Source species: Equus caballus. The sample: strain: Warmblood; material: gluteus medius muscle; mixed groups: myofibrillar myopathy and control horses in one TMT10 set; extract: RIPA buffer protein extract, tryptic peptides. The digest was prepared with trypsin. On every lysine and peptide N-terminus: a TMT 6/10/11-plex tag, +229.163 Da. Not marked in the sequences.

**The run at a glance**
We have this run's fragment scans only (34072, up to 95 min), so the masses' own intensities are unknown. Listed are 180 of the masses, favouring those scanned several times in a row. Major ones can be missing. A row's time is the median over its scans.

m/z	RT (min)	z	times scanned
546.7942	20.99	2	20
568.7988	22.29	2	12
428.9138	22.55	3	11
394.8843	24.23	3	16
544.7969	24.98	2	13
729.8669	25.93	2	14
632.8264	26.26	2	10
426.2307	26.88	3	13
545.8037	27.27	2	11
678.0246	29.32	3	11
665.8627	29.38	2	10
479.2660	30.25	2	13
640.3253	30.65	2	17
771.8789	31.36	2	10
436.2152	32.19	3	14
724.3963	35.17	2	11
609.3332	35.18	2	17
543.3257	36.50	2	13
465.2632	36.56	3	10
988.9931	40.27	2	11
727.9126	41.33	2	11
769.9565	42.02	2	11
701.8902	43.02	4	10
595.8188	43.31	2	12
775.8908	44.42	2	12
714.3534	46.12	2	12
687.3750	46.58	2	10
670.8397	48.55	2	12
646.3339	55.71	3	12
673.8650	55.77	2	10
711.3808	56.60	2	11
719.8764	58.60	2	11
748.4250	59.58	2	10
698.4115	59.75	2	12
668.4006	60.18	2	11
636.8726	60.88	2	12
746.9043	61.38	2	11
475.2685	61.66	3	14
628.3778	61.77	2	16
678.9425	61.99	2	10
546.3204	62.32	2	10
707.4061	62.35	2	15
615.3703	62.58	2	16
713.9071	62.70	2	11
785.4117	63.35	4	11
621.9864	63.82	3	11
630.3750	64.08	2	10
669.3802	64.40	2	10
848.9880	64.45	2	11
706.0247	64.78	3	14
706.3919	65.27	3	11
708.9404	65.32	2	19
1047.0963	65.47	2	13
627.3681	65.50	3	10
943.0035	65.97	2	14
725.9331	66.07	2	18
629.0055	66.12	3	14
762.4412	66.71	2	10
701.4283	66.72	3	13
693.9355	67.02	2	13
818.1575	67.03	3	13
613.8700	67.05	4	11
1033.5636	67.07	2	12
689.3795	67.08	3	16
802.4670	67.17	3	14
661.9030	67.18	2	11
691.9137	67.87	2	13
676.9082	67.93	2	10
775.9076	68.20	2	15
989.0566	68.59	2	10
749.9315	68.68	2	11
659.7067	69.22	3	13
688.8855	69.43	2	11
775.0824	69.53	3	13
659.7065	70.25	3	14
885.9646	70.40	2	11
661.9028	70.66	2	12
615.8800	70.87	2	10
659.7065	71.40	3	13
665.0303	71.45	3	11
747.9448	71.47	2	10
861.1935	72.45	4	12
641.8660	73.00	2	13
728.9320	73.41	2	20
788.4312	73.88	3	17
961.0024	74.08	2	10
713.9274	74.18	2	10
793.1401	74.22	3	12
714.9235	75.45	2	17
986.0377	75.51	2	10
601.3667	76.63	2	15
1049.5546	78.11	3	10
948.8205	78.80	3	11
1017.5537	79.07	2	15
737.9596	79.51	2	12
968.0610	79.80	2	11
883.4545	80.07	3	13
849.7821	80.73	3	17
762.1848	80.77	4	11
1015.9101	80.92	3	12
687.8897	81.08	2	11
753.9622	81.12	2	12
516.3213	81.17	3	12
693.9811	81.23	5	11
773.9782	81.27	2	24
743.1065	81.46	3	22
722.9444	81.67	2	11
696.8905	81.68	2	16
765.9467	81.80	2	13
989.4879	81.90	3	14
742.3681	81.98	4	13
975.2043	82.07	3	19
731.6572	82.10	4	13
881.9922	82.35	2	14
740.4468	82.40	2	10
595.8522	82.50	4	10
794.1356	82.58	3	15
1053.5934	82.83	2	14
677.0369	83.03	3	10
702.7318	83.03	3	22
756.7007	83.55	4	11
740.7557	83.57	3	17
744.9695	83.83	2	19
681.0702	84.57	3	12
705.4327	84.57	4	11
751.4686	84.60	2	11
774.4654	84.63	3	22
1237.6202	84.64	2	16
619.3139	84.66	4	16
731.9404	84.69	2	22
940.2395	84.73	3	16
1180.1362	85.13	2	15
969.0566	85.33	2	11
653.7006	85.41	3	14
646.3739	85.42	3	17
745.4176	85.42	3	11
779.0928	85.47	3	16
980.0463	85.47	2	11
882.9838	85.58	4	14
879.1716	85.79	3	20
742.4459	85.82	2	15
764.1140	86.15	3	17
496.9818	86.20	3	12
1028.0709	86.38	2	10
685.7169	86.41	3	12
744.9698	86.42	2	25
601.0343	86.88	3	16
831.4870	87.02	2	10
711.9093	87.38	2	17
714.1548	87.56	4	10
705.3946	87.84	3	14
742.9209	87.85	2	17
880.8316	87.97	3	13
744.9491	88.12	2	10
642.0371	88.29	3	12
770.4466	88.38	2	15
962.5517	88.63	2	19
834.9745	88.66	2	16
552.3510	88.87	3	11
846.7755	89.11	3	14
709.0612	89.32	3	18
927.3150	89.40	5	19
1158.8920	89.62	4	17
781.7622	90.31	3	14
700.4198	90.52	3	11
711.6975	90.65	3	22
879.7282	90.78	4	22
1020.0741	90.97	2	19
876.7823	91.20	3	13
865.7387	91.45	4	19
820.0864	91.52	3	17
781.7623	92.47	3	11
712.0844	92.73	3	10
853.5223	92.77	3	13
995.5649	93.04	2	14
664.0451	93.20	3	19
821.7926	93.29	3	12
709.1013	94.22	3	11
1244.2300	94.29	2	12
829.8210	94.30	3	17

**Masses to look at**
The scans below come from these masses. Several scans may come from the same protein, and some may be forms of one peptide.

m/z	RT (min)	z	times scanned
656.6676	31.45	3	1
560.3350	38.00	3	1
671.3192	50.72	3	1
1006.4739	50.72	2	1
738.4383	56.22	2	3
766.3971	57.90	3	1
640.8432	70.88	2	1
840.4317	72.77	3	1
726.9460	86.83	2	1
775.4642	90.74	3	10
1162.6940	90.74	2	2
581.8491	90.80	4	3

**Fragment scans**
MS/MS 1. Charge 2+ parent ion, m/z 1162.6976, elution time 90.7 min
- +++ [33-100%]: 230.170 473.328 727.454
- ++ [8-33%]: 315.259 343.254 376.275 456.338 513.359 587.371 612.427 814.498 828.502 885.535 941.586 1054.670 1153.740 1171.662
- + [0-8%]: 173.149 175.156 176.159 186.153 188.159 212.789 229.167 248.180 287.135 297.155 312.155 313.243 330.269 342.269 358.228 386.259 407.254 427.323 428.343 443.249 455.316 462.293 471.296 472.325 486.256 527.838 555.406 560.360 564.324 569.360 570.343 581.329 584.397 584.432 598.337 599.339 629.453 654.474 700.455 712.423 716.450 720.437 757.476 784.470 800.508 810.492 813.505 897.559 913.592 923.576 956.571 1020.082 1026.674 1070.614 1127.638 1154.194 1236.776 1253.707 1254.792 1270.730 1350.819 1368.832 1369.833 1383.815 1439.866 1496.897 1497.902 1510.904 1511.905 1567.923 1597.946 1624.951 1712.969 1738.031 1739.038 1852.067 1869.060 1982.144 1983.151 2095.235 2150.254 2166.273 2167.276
Best hit: LLGVDTLLVTNAAGGLNPK (confidence 0.99)
Protein: Purine nucleoside phosphorylase (LOC100072592, F7AZD1)
Peak identities: 230.170 intact tag | 287.135 int(TNA) | 315.259 a1 | 343.254 b1 | 376.275 y1 | 428.343 a2 | 443.249 int(DTLL) | 455.316 y2-H2O | 456.338 b2 | 473.328 y2 | 513.359 b3 | 569.360 y3-H2O | 570.343 y3-NH3 | 584.432 a4 | 587.371 y3 | 612.427 b4 | 700.455 y4 | 727.454 b5 | 757.476 y5 | 800.508 a6 | 810.492 b6-H2O | 814.498 y6 | 828.502 b6 | 885.535 y7 | 913.592 a7 | 923.576 b7-H2O | 941.586 b7 | 956.571 y8 | 1026.674 a8 | 1054.670 b8 | 1070.614 y9 | 1153.740 b9 | 1154.194 prec-NH3++ | 1171.662 y10 | 1236.776 b10-H2O | 1253.707 y11-NH3 | 1254.792 b10 | 1270.730 y11 | 1350.819 b11-H2O | 1368.832 b11 | 1369.833 b11 iso1 | 1383.815 y12 | 1439.866 b12 | 1496.897 y13 | 1497.902 y13 iso1 | 1510.904 b13 | 1511.905 b13 iso1 | 1567.923 b14 | 1597.946 y14 | 1624.951 b15 | 1712.969 y15 | 1738.031 b16 | 1739.038 b16 iso1 | 1852.067 b17 | 1869.060 y17 | 1982.144 y18 | 1983.151 y18 iso1

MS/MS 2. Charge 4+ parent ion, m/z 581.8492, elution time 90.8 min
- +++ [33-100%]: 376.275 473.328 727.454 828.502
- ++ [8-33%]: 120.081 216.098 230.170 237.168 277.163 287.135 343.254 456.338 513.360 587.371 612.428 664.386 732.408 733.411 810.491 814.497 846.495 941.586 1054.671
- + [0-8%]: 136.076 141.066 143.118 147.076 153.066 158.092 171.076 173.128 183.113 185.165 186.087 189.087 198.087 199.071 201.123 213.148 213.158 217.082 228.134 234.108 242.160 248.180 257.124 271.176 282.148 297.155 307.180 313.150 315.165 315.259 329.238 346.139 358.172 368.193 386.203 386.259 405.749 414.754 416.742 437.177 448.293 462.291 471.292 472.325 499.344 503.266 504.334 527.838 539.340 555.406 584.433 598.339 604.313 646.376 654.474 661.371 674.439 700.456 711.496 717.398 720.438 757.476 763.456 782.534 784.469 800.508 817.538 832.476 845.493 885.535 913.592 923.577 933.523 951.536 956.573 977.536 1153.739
Same neutral mass as scan 1, in a different charge state and at about the same time. Recurring here: scan 1's y1, y2, y3, y4, y5, y6, y7 and y8.
Best hit: LLGVDTLLVTNAAGGLNPK (confidence 0.99)
Protein: Purine nucleoside phosphorylase (LOC100072592, F7AZD1)
Peak identities: 158.092 int(NA-CO) | 173.128 int(VT-CO) | 183.113 int(VT-H2O) | 185.165 int(LV-CO) | 186.087 int(NA) | 189.087 int(DT-CO) | 198.087 int(TN-H2O) | 199.071 int(DT-H2O) | 201.123 int(VT) | 213.158 int(LV) | 216.098 int(TN) | 217.082 int(DT) | 228.134 int(LN) | 230.170 intact tag | 237.168 y2++ | 257.124 int(NAA) | 287.135 int(TNA) | 297.155 int(VTN-H2O) | 315.165 int(VTN) | 315.259 a1 | 343.254 b1 | 358.172 int(TNAA) | 376.275 y1 | 386.203 int(VTNA) | 456.338 b2 | 473.328 y2 | 513.360 b3 | 584.433 a4 | 587.371 y3 | 612.428 b4 | 700.456 y4 | 727.454 b5 | 757.476 y5 | 800.508 a6 | 810.491 b6-H2O | 814.497 y6 | 828.502 b6 | 885.535 y7 | 913.592 a7 | 923.577 b7-H2O | 941.586 b7 | 956.573 y8 | 1054.671 b8 | 1153.739 b9

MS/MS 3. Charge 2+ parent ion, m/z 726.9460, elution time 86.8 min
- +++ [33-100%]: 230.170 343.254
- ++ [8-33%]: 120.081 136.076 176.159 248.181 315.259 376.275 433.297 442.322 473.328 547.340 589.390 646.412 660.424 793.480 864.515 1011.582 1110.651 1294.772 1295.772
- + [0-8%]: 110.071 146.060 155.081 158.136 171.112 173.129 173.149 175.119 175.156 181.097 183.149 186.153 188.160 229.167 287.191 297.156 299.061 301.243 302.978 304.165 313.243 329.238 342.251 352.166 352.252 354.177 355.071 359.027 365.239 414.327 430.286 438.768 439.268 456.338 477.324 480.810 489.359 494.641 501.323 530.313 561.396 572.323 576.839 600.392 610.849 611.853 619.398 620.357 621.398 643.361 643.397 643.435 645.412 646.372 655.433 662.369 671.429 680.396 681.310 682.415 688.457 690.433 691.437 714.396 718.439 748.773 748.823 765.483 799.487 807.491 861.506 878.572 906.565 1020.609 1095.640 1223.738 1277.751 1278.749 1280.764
Best hit: LVFGFLNGK (confidence 0.99)
Protein: Purine nucleoside phosphorylase (LOC100072592, F7AZD1)
Peak identities: 120.081 F immonium | 230.170 intact tag | 304.165 int(VFG) | 315.259 a1 | 343.254 b1 | 352.166 int(FGF) | 376.275 y1 | 414.327 a2 | 433.297 y2 | 442.322 b2 | 530.313 y3-NH3 | 547.340 y3 | 561.396 a3 | 589.390 b3 | 643.397 y4-NH3 | 646.412 b4 | 660.424 y4 | 718.439 prec-NH3++ | 765.483 a5 | 793.480 b5 | 807.491 y5 | 864.515 y6 | 878.572 a6 | 906.565 b6 | 1011.582 y7 | 1020.609 b7 | 1110.651 y8

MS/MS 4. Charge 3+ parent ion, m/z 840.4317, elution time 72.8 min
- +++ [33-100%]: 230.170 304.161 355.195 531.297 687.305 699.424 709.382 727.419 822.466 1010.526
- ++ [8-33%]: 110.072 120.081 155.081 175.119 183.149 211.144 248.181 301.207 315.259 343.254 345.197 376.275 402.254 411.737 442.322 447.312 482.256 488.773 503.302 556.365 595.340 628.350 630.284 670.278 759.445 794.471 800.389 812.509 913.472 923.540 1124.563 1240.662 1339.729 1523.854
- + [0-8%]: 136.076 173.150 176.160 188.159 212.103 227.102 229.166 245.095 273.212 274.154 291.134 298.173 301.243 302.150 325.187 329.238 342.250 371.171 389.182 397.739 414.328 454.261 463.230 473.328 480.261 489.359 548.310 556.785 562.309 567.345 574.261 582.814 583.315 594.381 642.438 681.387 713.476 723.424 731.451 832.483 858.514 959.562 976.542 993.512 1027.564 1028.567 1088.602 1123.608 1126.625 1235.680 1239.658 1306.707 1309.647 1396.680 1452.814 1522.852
Best hit: DHINLPGFSGQNPLIGPNDER (confidence 0.99)
Protein: Purine nucleoside phosphorylase (LOC100072592, F7AZD1)
Peak identities: 110.072 H immonium | 120.081 F immonium | 155.081 int(PG) | 175.119 y1 | 183.149 int(LP-CO) | 211.144 int(LP) | 212.103 int(NP) | 230.170 intact tag | 298.173 b3++ | 302.150 int(PGF) | 304.161 y2 | 325.187 int(NLP) | 345.197 b1 | 355.195 b4++ | 389.182 int(PGFS) | 411.737 b5++ | 454.261 a2 | 480.261 b7-NH3++ | 482.256 b2 | 488.773 b7++ | 562.309 b8++ | 567.345 a3 | 574.261 int(PGFSGQ) | 595.340 b3 | 630.284 y5 | 670.278 y6-NH3 | 681.387 a4 | 687.305 y6 | 709.382 b4 | 794.471 a5 | 800.389 y7 | 822.466 b5 | 913.472 y8 | 976.542 b7 | 1010.526 y9 | 1123.608 b8 | 1124.563 y10 | 1309.647 y12 | 1396.680 y13

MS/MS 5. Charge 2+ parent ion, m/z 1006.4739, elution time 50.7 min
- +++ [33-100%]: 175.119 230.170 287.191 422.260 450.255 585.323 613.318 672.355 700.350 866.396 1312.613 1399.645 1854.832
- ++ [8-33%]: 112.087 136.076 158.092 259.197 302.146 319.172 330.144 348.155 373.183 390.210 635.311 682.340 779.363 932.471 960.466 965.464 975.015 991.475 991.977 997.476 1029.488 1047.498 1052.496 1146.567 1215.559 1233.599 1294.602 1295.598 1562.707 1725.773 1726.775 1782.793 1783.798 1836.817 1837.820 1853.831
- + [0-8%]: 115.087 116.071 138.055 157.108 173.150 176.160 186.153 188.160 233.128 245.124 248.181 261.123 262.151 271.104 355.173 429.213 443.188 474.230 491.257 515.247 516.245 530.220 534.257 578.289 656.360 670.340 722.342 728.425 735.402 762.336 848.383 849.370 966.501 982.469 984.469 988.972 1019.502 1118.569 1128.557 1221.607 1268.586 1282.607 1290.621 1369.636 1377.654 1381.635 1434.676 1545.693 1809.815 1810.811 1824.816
Best hit: GYYSPYSVSGSGSTAGSR (confidence 0.99)
Protein: Plectin (PLEC, A0A9L0RSR0)
Peak identities: 112.087 R-NH3 immonium | 136.076 Y immonium | 157.108 y1-H2O | 158.092 y1-NH3 | 175.119 y1 | 230.170 intact tag | 233.128 int(PY-CO) | 245.124 y2-NH3 | 259.197 a1 | 261.123 int(PY) | 262.151 y2 | 287.191 b1 | 302.146 y3-NH3 | 319.172 y3 | 330.144 int(YSP-H2O) | 348.155 int(YSP) | 373.183 y4-NH3 | 390.210 y4 | 422.260 a2 | 450.255 b2 | 474.230 y5-NH3 | 491.257 y5 | 534.257 int(PYSVS) | 578.289 y6 | 585.323 a3 | 613.318 b3 | 635.311 y7 | 672.355 a4 | 682.340 b4-H2O | 700.350 b4 | 722.342 y8 | 762.336 y9-NH3 | 779.363 y9 | 848.383 y10-H2O | 849.370 y10-NH3 | 866.396 y10 | 932.471 a6 | 960.466 b6 | 965.464 y11 | 997.476 prec-H2O++ | 1019.502 a7 | 1029.488 b7-H2O | 1047.498 b7 | 1052.496 y12 | 1118.569 a8 | 1128.557 b8-H2O | 1146.567 b8 | 1215.559 y13 | 1233.599 b9 | 1290.621 b10 | 1294.602 y14-H2O | 1295.598 y14-H2O iso1 | 1312.613 y14 | 1377.654 b11 | 1381.635 y15-H2O | 1399.645 y15 | 1434.676 b12 | 1545.693 y16-NH3 | 1562.707 y16 | 1725.773 y17 | 1726.775 y17 iso1

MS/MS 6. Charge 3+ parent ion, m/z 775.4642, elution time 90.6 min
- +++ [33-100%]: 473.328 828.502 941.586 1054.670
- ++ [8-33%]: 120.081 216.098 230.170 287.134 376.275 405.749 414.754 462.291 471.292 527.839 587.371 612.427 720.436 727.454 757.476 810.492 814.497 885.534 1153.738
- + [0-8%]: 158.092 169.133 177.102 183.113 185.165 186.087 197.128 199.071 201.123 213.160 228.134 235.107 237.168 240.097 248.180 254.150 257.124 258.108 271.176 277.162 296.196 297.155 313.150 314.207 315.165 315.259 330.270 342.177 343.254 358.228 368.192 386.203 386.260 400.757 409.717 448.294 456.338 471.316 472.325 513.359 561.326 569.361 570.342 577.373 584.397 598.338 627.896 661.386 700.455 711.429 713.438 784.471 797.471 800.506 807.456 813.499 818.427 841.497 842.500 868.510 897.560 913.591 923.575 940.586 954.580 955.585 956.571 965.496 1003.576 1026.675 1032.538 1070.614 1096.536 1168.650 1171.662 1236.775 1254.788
The same neutral mass as scan 2, in a different charge state and at about the same time. The peaks in common include that scan's y2, y2++, y3, y4, y5, y6, y7 and y8.
Best hit: LLGVDTLLVTNAAGGLNPK (confidence 0.99)
Protein: Purine nucleoside phosphorylase (LOC100072592, F7AZD1)
Peak identities: 158.092 int(NA-CO) | 183.113 int(VT-H2O) | 185.165 int(LV-CO) | 186.087 int(NA) | 201.123 int(VT) | 213.160 int(LV) | 216.098 int(TN) | 228.134 int(LN) | 230.170 intact tag | 237.168 y2++ | 257.124 int(NAA) | 287.134 int(TNA) | 296.196 int(LVT-H2O) | 297.155 int(VTN-H2O) | 314.207 int(LVT) | 315.165 int(VTN) | 315.259 a1 | 342.177 int(GGLN) | 343.254 b1 | 376.275 y1 | 386.203 int(VTNA) | 456.338 b2 | 473.328 y2 | 513.359 b3 | 569.361 y3-H2O | 570.342 y3-NH3 | 587.371 y3 | 612.427 b4 | 661.386 y18+++ | 700.455 y4 | 727.454 b5 | 757.476 y5 | 797.471 y6-NH3 | 800.506 a6 | 810.492 b6-H2O | 814.497 y6 | 828.502 b6 | 868.510 y7-NH3 | 885.534 y7 | 913.591 a7 | 923.575 b7-H2O | 941.586 b7 | 956.571 y8 | 1026.675 a8 | 1054.670 b8 | 1070.614 y9 | 1153.738 b9 | 1171.662 y10 | 1236.775 b10-H2O | 1254.788 b10

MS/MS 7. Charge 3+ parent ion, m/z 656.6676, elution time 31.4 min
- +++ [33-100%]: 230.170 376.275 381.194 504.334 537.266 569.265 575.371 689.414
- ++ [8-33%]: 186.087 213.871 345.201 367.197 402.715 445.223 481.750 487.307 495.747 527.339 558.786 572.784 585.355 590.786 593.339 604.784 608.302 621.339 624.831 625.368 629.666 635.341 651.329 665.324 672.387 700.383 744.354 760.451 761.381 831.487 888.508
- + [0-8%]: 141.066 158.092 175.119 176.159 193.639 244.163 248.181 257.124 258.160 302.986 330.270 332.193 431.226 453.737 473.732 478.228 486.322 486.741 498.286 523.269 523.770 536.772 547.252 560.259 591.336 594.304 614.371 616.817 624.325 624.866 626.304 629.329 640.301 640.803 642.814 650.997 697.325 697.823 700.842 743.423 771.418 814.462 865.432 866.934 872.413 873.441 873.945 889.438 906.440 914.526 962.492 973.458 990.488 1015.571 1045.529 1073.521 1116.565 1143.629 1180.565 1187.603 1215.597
Best hit: REMDQTM(ox)AANAQK (confidence 0.99)
Protein: UMP-CMP kinase (CMPK1, A0A9L0RTE5)
Peak identities: 158.092 int(AN-CO) | 186.087 int(AN) | 193.639 b1++ | 230.170 intact tag | 257.124 int(AAN) | 258.160 b2++ | 376.275 y1 | 381.194 b4++ | 445.223 b5++ | 486.322 y2-H2O | 486.741 b6-H2O++ | 487.307 y2-NH3 | 495.747 b6++ | 498.286 b2-NH3 | 504.334 y2 | 560.259 b7-H2O++ | 569.265 b7++ | 575.371 y3 | 604.784 b8++ | 629.329 b3-NH3 | 635.341 prec-CH4SO+++ | 640.301 b9++ | 640.803 b9++ iso1 | 650.997 prec-NH3+++ | 672.387 y4-NH3 | 689.414 y4 | 697.325 b10++ | 697.823 b10++ iso1 | 743.423 y5-NH3 | 744.354 b4-NH3 | 760.451 y5 | 761.381 b4 | 814.462 y6-NH3 | 831.487 y6 | 872.413 b5-NH3 | 889.438 b5 | 914.526 y7-CH4SO | 962.492 a6 | 973.458 b6-NH3 | 990.488 b6 | 1015.571 y8-CH4SO | 1073.521 b7-CH4SO | 1143.629 y9-CH4SO | 1215.597 b9-CH4SO

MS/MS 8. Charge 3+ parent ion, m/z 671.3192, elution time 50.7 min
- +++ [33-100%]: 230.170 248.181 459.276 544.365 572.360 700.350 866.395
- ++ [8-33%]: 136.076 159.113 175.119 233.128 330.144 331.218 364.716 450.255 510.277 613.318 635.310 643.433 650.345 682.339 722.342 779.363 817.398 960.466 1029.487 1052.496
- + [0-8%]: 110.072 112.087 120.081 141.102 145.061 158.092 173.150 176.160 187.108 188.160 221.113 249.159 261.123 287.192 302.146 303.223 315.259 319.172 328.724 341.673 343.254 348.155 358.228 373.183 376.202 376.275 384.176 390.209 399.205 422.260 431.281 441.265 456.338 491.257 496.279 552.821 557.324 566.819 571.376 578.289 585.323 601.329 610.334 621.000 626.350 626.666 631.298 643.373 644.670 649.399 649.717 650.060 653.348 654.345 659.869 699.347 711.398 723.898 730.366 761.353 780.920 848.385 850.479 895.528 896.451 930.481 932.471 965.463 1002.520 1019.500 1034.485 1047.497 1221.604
The same neutral mass as scan 5, in a different charge state and at about the same time. Recurring here: scan 5's y5, y6, y7, y8, y9, y10, y11 and y12.
Best hit: GYYSPYSVSGSGSTAGSR (confidence 0.99)
Protein: Plectin (PLEC, A0A9L0RSR0)
Peak identities: 112.087 R-NH3 immonium | 136.076 Y immonium | 158.092 y1-NH3 | 175.119 y1 | 230.170 intact tag | 287.192 b1 | 302.146 y3-NH3 | 319.172 y3 | 330.144 int(YSP-H2O) | 348.155 int(YSP) | 373.183 y4-NH3 | 390.209 y4 | 422.260 a2 | 450.255 b2 | 491.257 y5 | 578.289 y6 | 585.323 a3 | 613.318 b3 | 635.310 y7 | 682.339 b4-H2O | 700.350 b4 | 722.342 y8 | 761.353 y9-H2O | 779.363 y9 | 848.385 y10-H2O | 866.395 y10 | 932.471 a6 | 960.466 b6 | 965.463 y11 | 1019.500 a7 | 1029.487 b7-H2O | 1034.485 y12-H2O | 1047.497 b7 | 1052.496 y12

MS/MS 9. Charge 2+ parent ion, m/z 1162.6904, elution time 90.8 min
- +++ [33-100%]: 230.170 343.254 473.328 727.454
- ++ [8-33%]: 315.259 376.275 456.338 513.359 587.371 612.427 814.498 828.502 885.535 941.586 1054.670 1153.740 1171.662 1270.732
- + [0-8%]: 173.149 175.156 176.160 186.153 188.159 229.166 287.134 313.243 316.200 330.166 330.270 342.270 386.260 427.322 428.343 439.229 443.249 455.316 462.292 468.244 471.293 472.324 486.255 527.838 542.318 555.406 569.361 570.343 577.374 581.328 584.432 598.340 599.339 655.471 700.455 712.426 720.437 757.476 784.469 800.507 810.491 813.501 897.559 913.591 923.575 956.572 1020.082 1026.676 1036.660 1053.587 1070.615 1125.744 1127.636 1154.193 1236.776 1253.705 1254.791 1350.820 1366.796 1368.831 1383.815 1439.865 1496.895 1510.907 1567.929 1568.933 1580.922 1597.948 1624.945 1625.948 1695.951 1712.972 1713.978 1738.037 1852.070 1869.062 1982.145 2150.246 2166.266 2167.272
The same neutral mass as scan 2, in a different charge state and at about the same time. The peaks in common include that scan's y1, y2, y3, y4, y5, y6, y7 and y8.
Best hit: LLGVDTLLVTNAAGGLNPK (confidence 0.99)
Protein: Purine nucleoside phosphorylase (LOC100072592, F7AZD1)
Peak identities: 230.170 intact tag | 287.134 int(TNA) | 315.259 a1 | 330.166 int(DTL) | 343.254 b1 | 376.275 y1 | 428.343 a2 | 443.249 int(DTLL) | 455.316 y2-H2O | 456.338 b2 | 473.328 y2 | 513.359 b3 | 569.361 y3-H2O | 570.343 y3-NH3 | 584.432 a4 | 587.371 y3 | 612.427 b4 | 700.455 y4 | 727.454 b5 | 757.476 y5 | 800.507 a6 | 810.491 b6-H2O | 814.498 y6 | 828.502 b6 | 885.535 y7 | 913.591 a7 | 923.575 b7-H2O | 941.586 b7 | 956.572 y8 | 1026.676 a8 | 1036.660 b8-H2O | 1053.587 y9-NH3 | 1054.670 b8 | 1070.615 y9 | 1125.744 a9 | 1153.740 b9 | 1154.193 prec-NH3++ | 1171.662 y10 | 1236.776 b10-H2O | 1253.705 y11-NH3 | 1254.791 b10 | 1270.732 y11 | 1350.820 b11-H2O | 1366.796 y12-NH3 | 1368.831 b11 | 1383.815 y12 | 1439.865 b12 | 1496.895 y13 | 1510.907 b13 | 1567.929 b14 | 1568.933 b14 iso1 | 1580.922 y14-NH3 | 1597.948 y14 | 1624.945 b15 | 1625.948 b15 iso1 | 1695.951 y15-NH3 | 1712.972 y15 | 1713.978 y15 iso1 | 1738.037 b16 | 1852.070 b17 | 1869.062 y17 | 1982.145 y18

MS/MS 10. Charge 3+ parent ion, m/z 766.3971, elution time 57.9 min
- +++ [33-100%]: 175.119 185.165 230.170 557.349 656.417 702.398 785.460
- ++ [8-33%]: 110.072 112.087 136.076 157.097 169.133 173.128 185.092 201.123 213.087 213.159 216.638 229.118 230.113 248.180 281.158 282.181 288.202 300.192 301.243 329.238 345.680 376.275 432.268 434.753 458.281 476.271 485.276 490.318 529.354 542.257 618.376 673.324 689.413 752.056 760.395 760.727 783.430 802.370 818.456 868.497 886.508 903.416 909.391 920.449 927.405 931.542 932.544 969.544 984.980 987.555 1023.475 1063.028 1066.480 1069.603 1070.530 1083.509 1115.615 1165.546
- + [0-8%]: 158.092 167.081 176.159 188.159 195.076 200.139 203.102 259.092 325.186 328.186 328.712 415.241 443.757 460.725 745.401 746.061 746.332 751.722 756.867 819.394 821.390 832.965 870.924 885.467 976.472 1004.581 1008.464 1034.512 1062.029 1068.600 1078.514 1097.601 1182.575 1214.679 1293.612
Best hit: VEVVETTQVYTEEETRR (confidence 0.99)
Protein: Plectin (PLEC, A0A9L0RSR0)
Peak identities: 112.087 R-NH3 immonium | 136.076 Y immonium | 158.092 y1-NH3 | 175.119 y1 | 185.092 int(TT-H2O) | 201.123 int(EV-CO) | 203.102 int(TT) | 216.638 y3++ | 229.118 int(EV) | 230.113 int(TQ) | 230.170 intact tag | 259.092 int(EE) | 281.158 y4++ | 301.243 a1 | 328.186 int(EVV) | 329.238 b1 | 345.680 y5++ | 415.241 y3-NH3 | 432.268 y3 | 458.281 b2 | 460.725 y7++ | 529.354 a3 | 542.257 y8++ | 557.349 b3 | 656.417 b4 | 673.324 y5-NH3 | 756.867 y12++ | 760.395 prec-H2O+++ | 760.727 prec-NH3+++ | 785.460 b5 | 802.370 y6-NH3 | 819.394 y6 | 821.390 y13++ | 868.497 b6-H2O | 870.924 y14++ | 886.508 b6 | 903.416 y7-NH3 | 920.449 y7 | 969.544 b7-H2O | 976.472 y16-NH3++ | 984.980 y16++ | 987.555 b7 | 1062.029 b16++ | 1066.480 y8-NH3 | 1083.509 y8 | 1097.601 b8-H2O | 1115.615 b8 | 1165.546 y9-NH3 | 1182.575 y9 | 1214.679 b9 | 1293.612 y10-NH3

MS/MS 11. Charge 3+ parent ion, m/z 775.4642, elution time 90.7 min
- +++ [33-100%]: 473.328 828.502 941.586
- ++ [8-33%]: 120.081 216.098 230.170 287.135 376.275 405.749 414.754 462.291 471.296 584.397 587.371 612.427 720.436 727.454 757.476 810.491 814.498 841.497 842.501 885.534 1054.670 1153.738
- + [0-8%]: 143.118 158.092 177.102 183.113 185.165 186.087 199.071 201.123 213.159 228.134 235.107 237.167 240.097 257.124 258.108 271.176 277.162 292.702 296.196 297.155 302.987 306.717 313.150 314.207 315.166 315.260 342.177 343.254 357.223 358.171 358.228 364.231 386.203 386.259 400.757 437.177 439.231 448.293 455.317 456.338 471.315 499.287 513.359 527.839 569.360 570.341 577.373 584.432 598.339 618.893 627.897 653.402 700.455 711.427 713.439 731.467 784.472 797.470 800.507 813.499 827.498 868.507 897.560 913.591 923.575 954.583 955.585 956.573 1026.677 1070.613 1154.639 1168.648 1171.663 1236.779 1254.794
Same precursor as scan 6 and at about the same time. Recurring here: scan 6's y3, y4, y5, y6, y7, y8, y9 and y10.
Best hit: LLGVDTLLVTNAAGGLNPK (confidence 0.99)
Protein: Purine nucleoside phosphorylase (LOC100072592, F7AZD1)
Peak identities: 158.092 int(NA-CO) | 183.113 int(VT-H2O) | 185.165 int(LV-CO) | 186.087 int(NA) | 201.123 int(VT) | 213.159 int(LV) | 216.098 int(TN) | 228.134 int(LN) | 230.170 intact tag | 237.167 y2++ | 257.124 int(NAA) | 287.135 int(TNA) | 296.196 int(LVT-H2O) | 297.155 int(VTN-H2O) | 314.207 int(LVT) | 315.166 int(VTN) | 315.260 a1 | 342.177 int(GGLN) | 343.254 b1 | 358.171 int(TNAA) | 376.275 y1 | 386.203 int(VTNA) | 455.317 y2-H2O | 456.338 b2 | 473.328 y2 | 513.359 b3 | 569.360 y3-H2O | 570.341 y3-NH3 | 584.432 a4 | 587.371 y3 | 612.427 b4 | 700.455 y4 | 727.454 b5 | 757.476 y5 | 797.470 y6-NH3 | 800.507 a6 | 810.491 b6-H2O | 814.498 y6 | 828.502 b6 | 868.507 y7-NH3 | 885.534 y7 | 913.591 a7 | 923.575 b7-H2O | 941.586 b7 | 956.573 y8 | 1026.677 a8 | 1054.670 b8 | 1070.613 y9 | 1153.738 b9 | 1154.639 y10-NH3 | 1171.663 y10 | 1236.779 b10-H2O | 1254.794 b10

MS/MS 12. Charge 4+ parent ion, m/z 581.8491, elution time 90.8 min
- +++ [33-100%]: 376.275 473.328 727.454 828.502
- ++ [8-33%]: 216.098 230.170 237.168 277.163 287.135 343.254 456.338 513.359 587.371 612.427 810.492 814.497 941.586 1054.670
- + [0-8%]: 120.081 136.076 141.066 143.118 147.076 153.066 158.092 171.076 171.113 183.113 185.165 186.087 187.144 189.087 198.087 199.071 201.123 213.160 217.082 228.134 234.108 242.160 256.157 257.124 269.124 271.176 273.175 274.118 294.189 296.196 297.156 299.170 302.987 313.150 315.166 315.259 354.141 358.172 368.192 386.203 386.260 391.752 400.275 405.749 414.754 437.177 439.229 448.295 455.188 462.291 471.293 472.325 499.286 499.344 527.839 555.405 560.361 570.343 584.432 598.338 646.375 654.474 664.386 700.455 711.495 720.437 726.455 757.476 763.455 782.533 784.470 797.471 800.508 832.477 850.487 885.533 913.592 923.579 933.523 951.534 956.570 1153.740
Same precursor as scan 2 and at about the same time. Recurring here: scan 2's y2, y2++, y3, y4, y5, y6, y7 and y8.
Best hit: LLGVDTLLVTNAAGGLNPK (confidence 0.99)
Protein: Purine nucleoside phosphorylase (LOC100072592, F7AZD1)
Peak identities: 143.118 int(LG-CO) | 158.092 int(NA-CO) | 171.113 int(LG) | 183.113 int(VT-H2O) | 185.165 int(LV-CO) | 186.087 int(NA) | 189.087 int(DT-CO) | 198.087 int(TN-H2O) | 199.071 int(DT-H2O) | 201.123 int(VT) | 213.160 int(LV) | 216.098 int(TN) | 217.082 int(DT) | 228.134 int(LN) | 230.170 intact tag | 237.168 y2++ | 257.124 int(NAA) | 269.124 int(TNA-H2O) | 287.135 int(TNA) | 294.189 y3++ | 297.156 int(VTN-H2O) | 299.170 int(AGGL) | 315.166 int(VTN) | 315.259 a1 | 343.254 b1 | 358.172 int(TNAA) | 376.275 y1 | 386.203 int(VTNA) | 456.338 b2 | 473.328 y2 | 513.359 b3 | 570.343 y3-NH3 | 584.432 a4 | 587.371 y3 | 612.427 b4 | 700.455 y4 | 727.454 b5 | 757.476 y5 | 797.471 y6-NH3 | 800.508 a6 | 810.492 b6-H2O | 814.497 y6 | 828.502 b6 | 885.533 y7 | 913.592 a7 | 923.579 b7-H2O | 941.586 b7 | 956.570 y8 | 1054.670 b8 | 1153.740 b9

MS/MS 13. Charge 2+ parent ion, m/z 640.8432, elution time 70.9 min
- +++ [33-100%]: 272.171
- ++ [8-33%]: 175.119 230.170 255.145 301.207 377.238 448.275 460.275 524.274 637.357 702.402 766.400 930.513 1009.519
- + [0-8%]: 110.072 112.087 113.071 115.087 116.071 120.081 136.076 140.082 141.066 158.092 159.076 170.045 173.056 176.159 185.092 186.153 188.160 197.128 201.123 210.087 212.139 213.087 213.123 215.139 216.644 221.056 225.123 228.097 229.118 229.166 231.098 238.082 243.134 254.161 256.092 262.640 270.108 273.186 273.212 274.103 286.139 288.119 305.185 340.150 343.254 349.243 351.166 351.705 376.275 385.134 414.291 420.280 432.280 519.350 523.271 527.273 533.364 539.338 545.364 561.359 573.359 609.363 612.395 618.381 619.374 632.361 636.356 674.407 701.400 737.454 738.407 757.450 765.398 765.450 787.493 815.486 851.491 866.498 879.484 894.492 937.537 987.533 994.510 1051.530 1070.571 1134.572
Best hit: AFLGFEDPR (confidence 0.99)
Protein: Plectin (PLEC, A0A9L0RSR0)
Peak identities: 112.087 R-NH3 immonium | 120.081 F immonium | 158.092 y1-NH3 | 175.119 y1 | 230.170 intact tag | 254.161 y2-H2O | 255.145 y2-NH3 | 272.171 y2 | 273.212 a1 | 301.207 b1 | 420.280 a2 | 448.275 b2 | 533.364 a3 | 561.359 b3 | 618.381 b4 | 737.454 a5 | 765.450 b5 | 866.498 a6 | 894.492 b6 | 1009.519 b7

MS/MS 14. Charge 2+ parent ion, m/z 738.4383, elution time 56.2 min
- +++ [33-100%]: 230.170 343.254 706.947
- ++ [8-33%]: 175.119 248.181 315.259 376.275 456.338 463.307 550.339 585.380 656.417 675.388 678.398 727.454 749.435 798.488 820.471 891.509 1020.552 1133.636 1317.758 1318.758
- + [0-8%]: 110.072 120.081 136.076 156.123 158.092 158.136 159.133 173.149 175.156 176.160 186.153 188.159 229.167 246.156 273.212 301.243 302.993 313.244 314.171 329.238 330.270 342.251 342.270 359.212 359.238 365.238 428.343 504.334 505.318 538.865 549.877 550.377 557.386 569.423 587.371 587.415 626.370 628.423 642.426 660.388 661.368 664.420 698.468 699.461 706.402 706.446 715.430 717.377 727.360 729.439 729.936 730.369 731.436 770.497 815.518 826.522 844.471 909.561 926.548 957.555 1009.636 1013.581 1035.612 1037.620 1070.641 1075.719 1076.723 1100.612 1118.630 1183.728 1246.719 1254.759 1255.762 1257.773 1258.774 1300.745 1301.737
Best hit: LLEAAAQSSK (confidence 0.99)
Protein: Plectin (PLEC, A0A9L0RSR0)
Peak identities: 230.170 intact tag | 314.171 int(LEA) | 315.259 a1 | 343.254 b1 | 376.275 y1 | 428.343 a2 | 456.338 b2 | 463.307 y2 | 550.339 y3 | 557.386 a3 | 585.380 b3 | 628.423 a4 | 656.417 b4 | 660.388 y4-H2O | 661.368 y4-NH3 | 678.398 y4 | 699.461 a5 | 727.454 b5 | 729.439 prec-H2O++ | 729.936 prec-NH3++ | 749.435 y5 | 770.497 a6 | 798.488 b6 | 820.471 y6 | 891.509 y7 | 926.548 b7 | 1013.581 b8 | 1020.552 y8 | 1100.612 b9 | 1133.636 y9

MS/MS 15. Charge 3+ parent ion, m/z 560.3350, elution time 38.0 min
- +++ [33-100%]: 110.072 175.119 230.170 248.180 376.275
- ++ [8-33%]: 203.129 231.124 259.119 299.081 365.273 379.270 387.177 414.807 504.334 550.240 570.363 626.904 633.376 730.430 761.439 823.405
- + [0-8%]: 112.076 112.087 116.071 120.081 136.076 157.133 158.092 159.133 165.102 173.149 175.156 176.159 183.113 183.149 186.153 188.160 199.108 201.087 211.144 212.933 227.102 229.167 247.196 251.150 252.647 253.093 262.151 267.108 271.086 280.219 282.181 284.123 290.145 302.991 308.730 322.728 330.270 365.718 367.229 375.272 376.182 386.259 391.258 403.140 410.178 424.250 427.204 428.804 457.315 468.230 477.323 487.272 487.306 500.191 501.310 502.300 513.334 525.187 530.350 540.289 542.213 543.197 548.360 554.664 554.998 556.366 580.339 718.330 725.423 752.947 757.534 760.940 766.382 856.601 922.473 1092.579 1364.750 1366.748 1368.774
Best hit: KGLVGPELHDR (confidence 0.99)
Protein: Plectin (PLEC, A0A9L0RSR0)
Peak identities: 110.072 H immonium | 112.087 R-NH3 immonium | 158.092 y1-NH3 | 175.119 y1 | 230.170 intact tag | 284.123 int(GPE) | 290.145 y2 | 322.728 b2++ | 379.270 b3++ | 410.178 y3-NH3 | 427.204 y3 | 428.804 b4++ | 457.315 b5++ | 540.289 y4 | 554.664 prec-NH3+++ | 554.998 prec-NH3+++ iso1 | 570.363 b7++ | 626.904 b8++ | 752.947 b10++ | 757.534 b3 | 766.382 y6 | 823.405 y7 | 856.601 b4 | 922.473 y8 | 1092.579 y10

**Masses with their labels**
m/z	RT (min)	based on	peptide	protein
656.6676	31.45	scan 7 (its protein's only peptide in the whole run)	REMDQTM(ox)AANAQK	CMPK1 (rests on one peptide)
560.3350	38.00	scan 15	KGLVGPELHDR	PLEC
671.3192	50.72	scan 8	GYYSPYSVSGSGSTAGSR	PLEC
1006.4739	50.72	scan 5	GYYSPYSVSGSGSTAGSR	PLEC
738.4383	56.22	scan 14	LLEAAAQSSK	PLEC
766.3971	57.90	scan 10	VEVVETTQVYTEEETRR	PLEC
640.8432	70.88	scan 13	AFLGFEDPR	PLEC
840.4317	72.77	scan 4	DHINLPGFSGQNPLIGPNDER	Purine nucleoside phosphorylase (F7AZD1)
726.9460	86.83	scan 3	LVFGFLNGK	Purine nucleoside phosphorylase (F7AZD1)
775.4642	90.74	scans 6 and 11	LLGVDTLLVTNAAGGLNPK	Purine nucleoside phosphorylase (F7AZD1)
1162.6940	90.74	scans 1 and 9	LLGVDTLLVTNAAGGLNPK	Purine nucleoside phosphorylase (F7AZD1)
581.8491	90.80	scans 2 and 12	LLGVDTLLVTNAAGGLNPK	Purine nucleoside phosphorylase (F7AZD1)

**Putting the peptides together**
- Scans 1, 2, 3, 4, 6, 9, 11 and 12: 3 peptides of Purine nucleoside phosphorylase (LOC100072592, F7AZD1). These scans cover residues 68-76, 105-123 and 134-154 of its 289 residues.
- Scans 5, 8, 10, 13, 14 and 15: 5 peptides of Plectin (PLEC, A0A9L0RSR0). These scans cover residues 3779-3795, 3980-3990, 4585-4593 and 4693-4720 of its 4777 residues.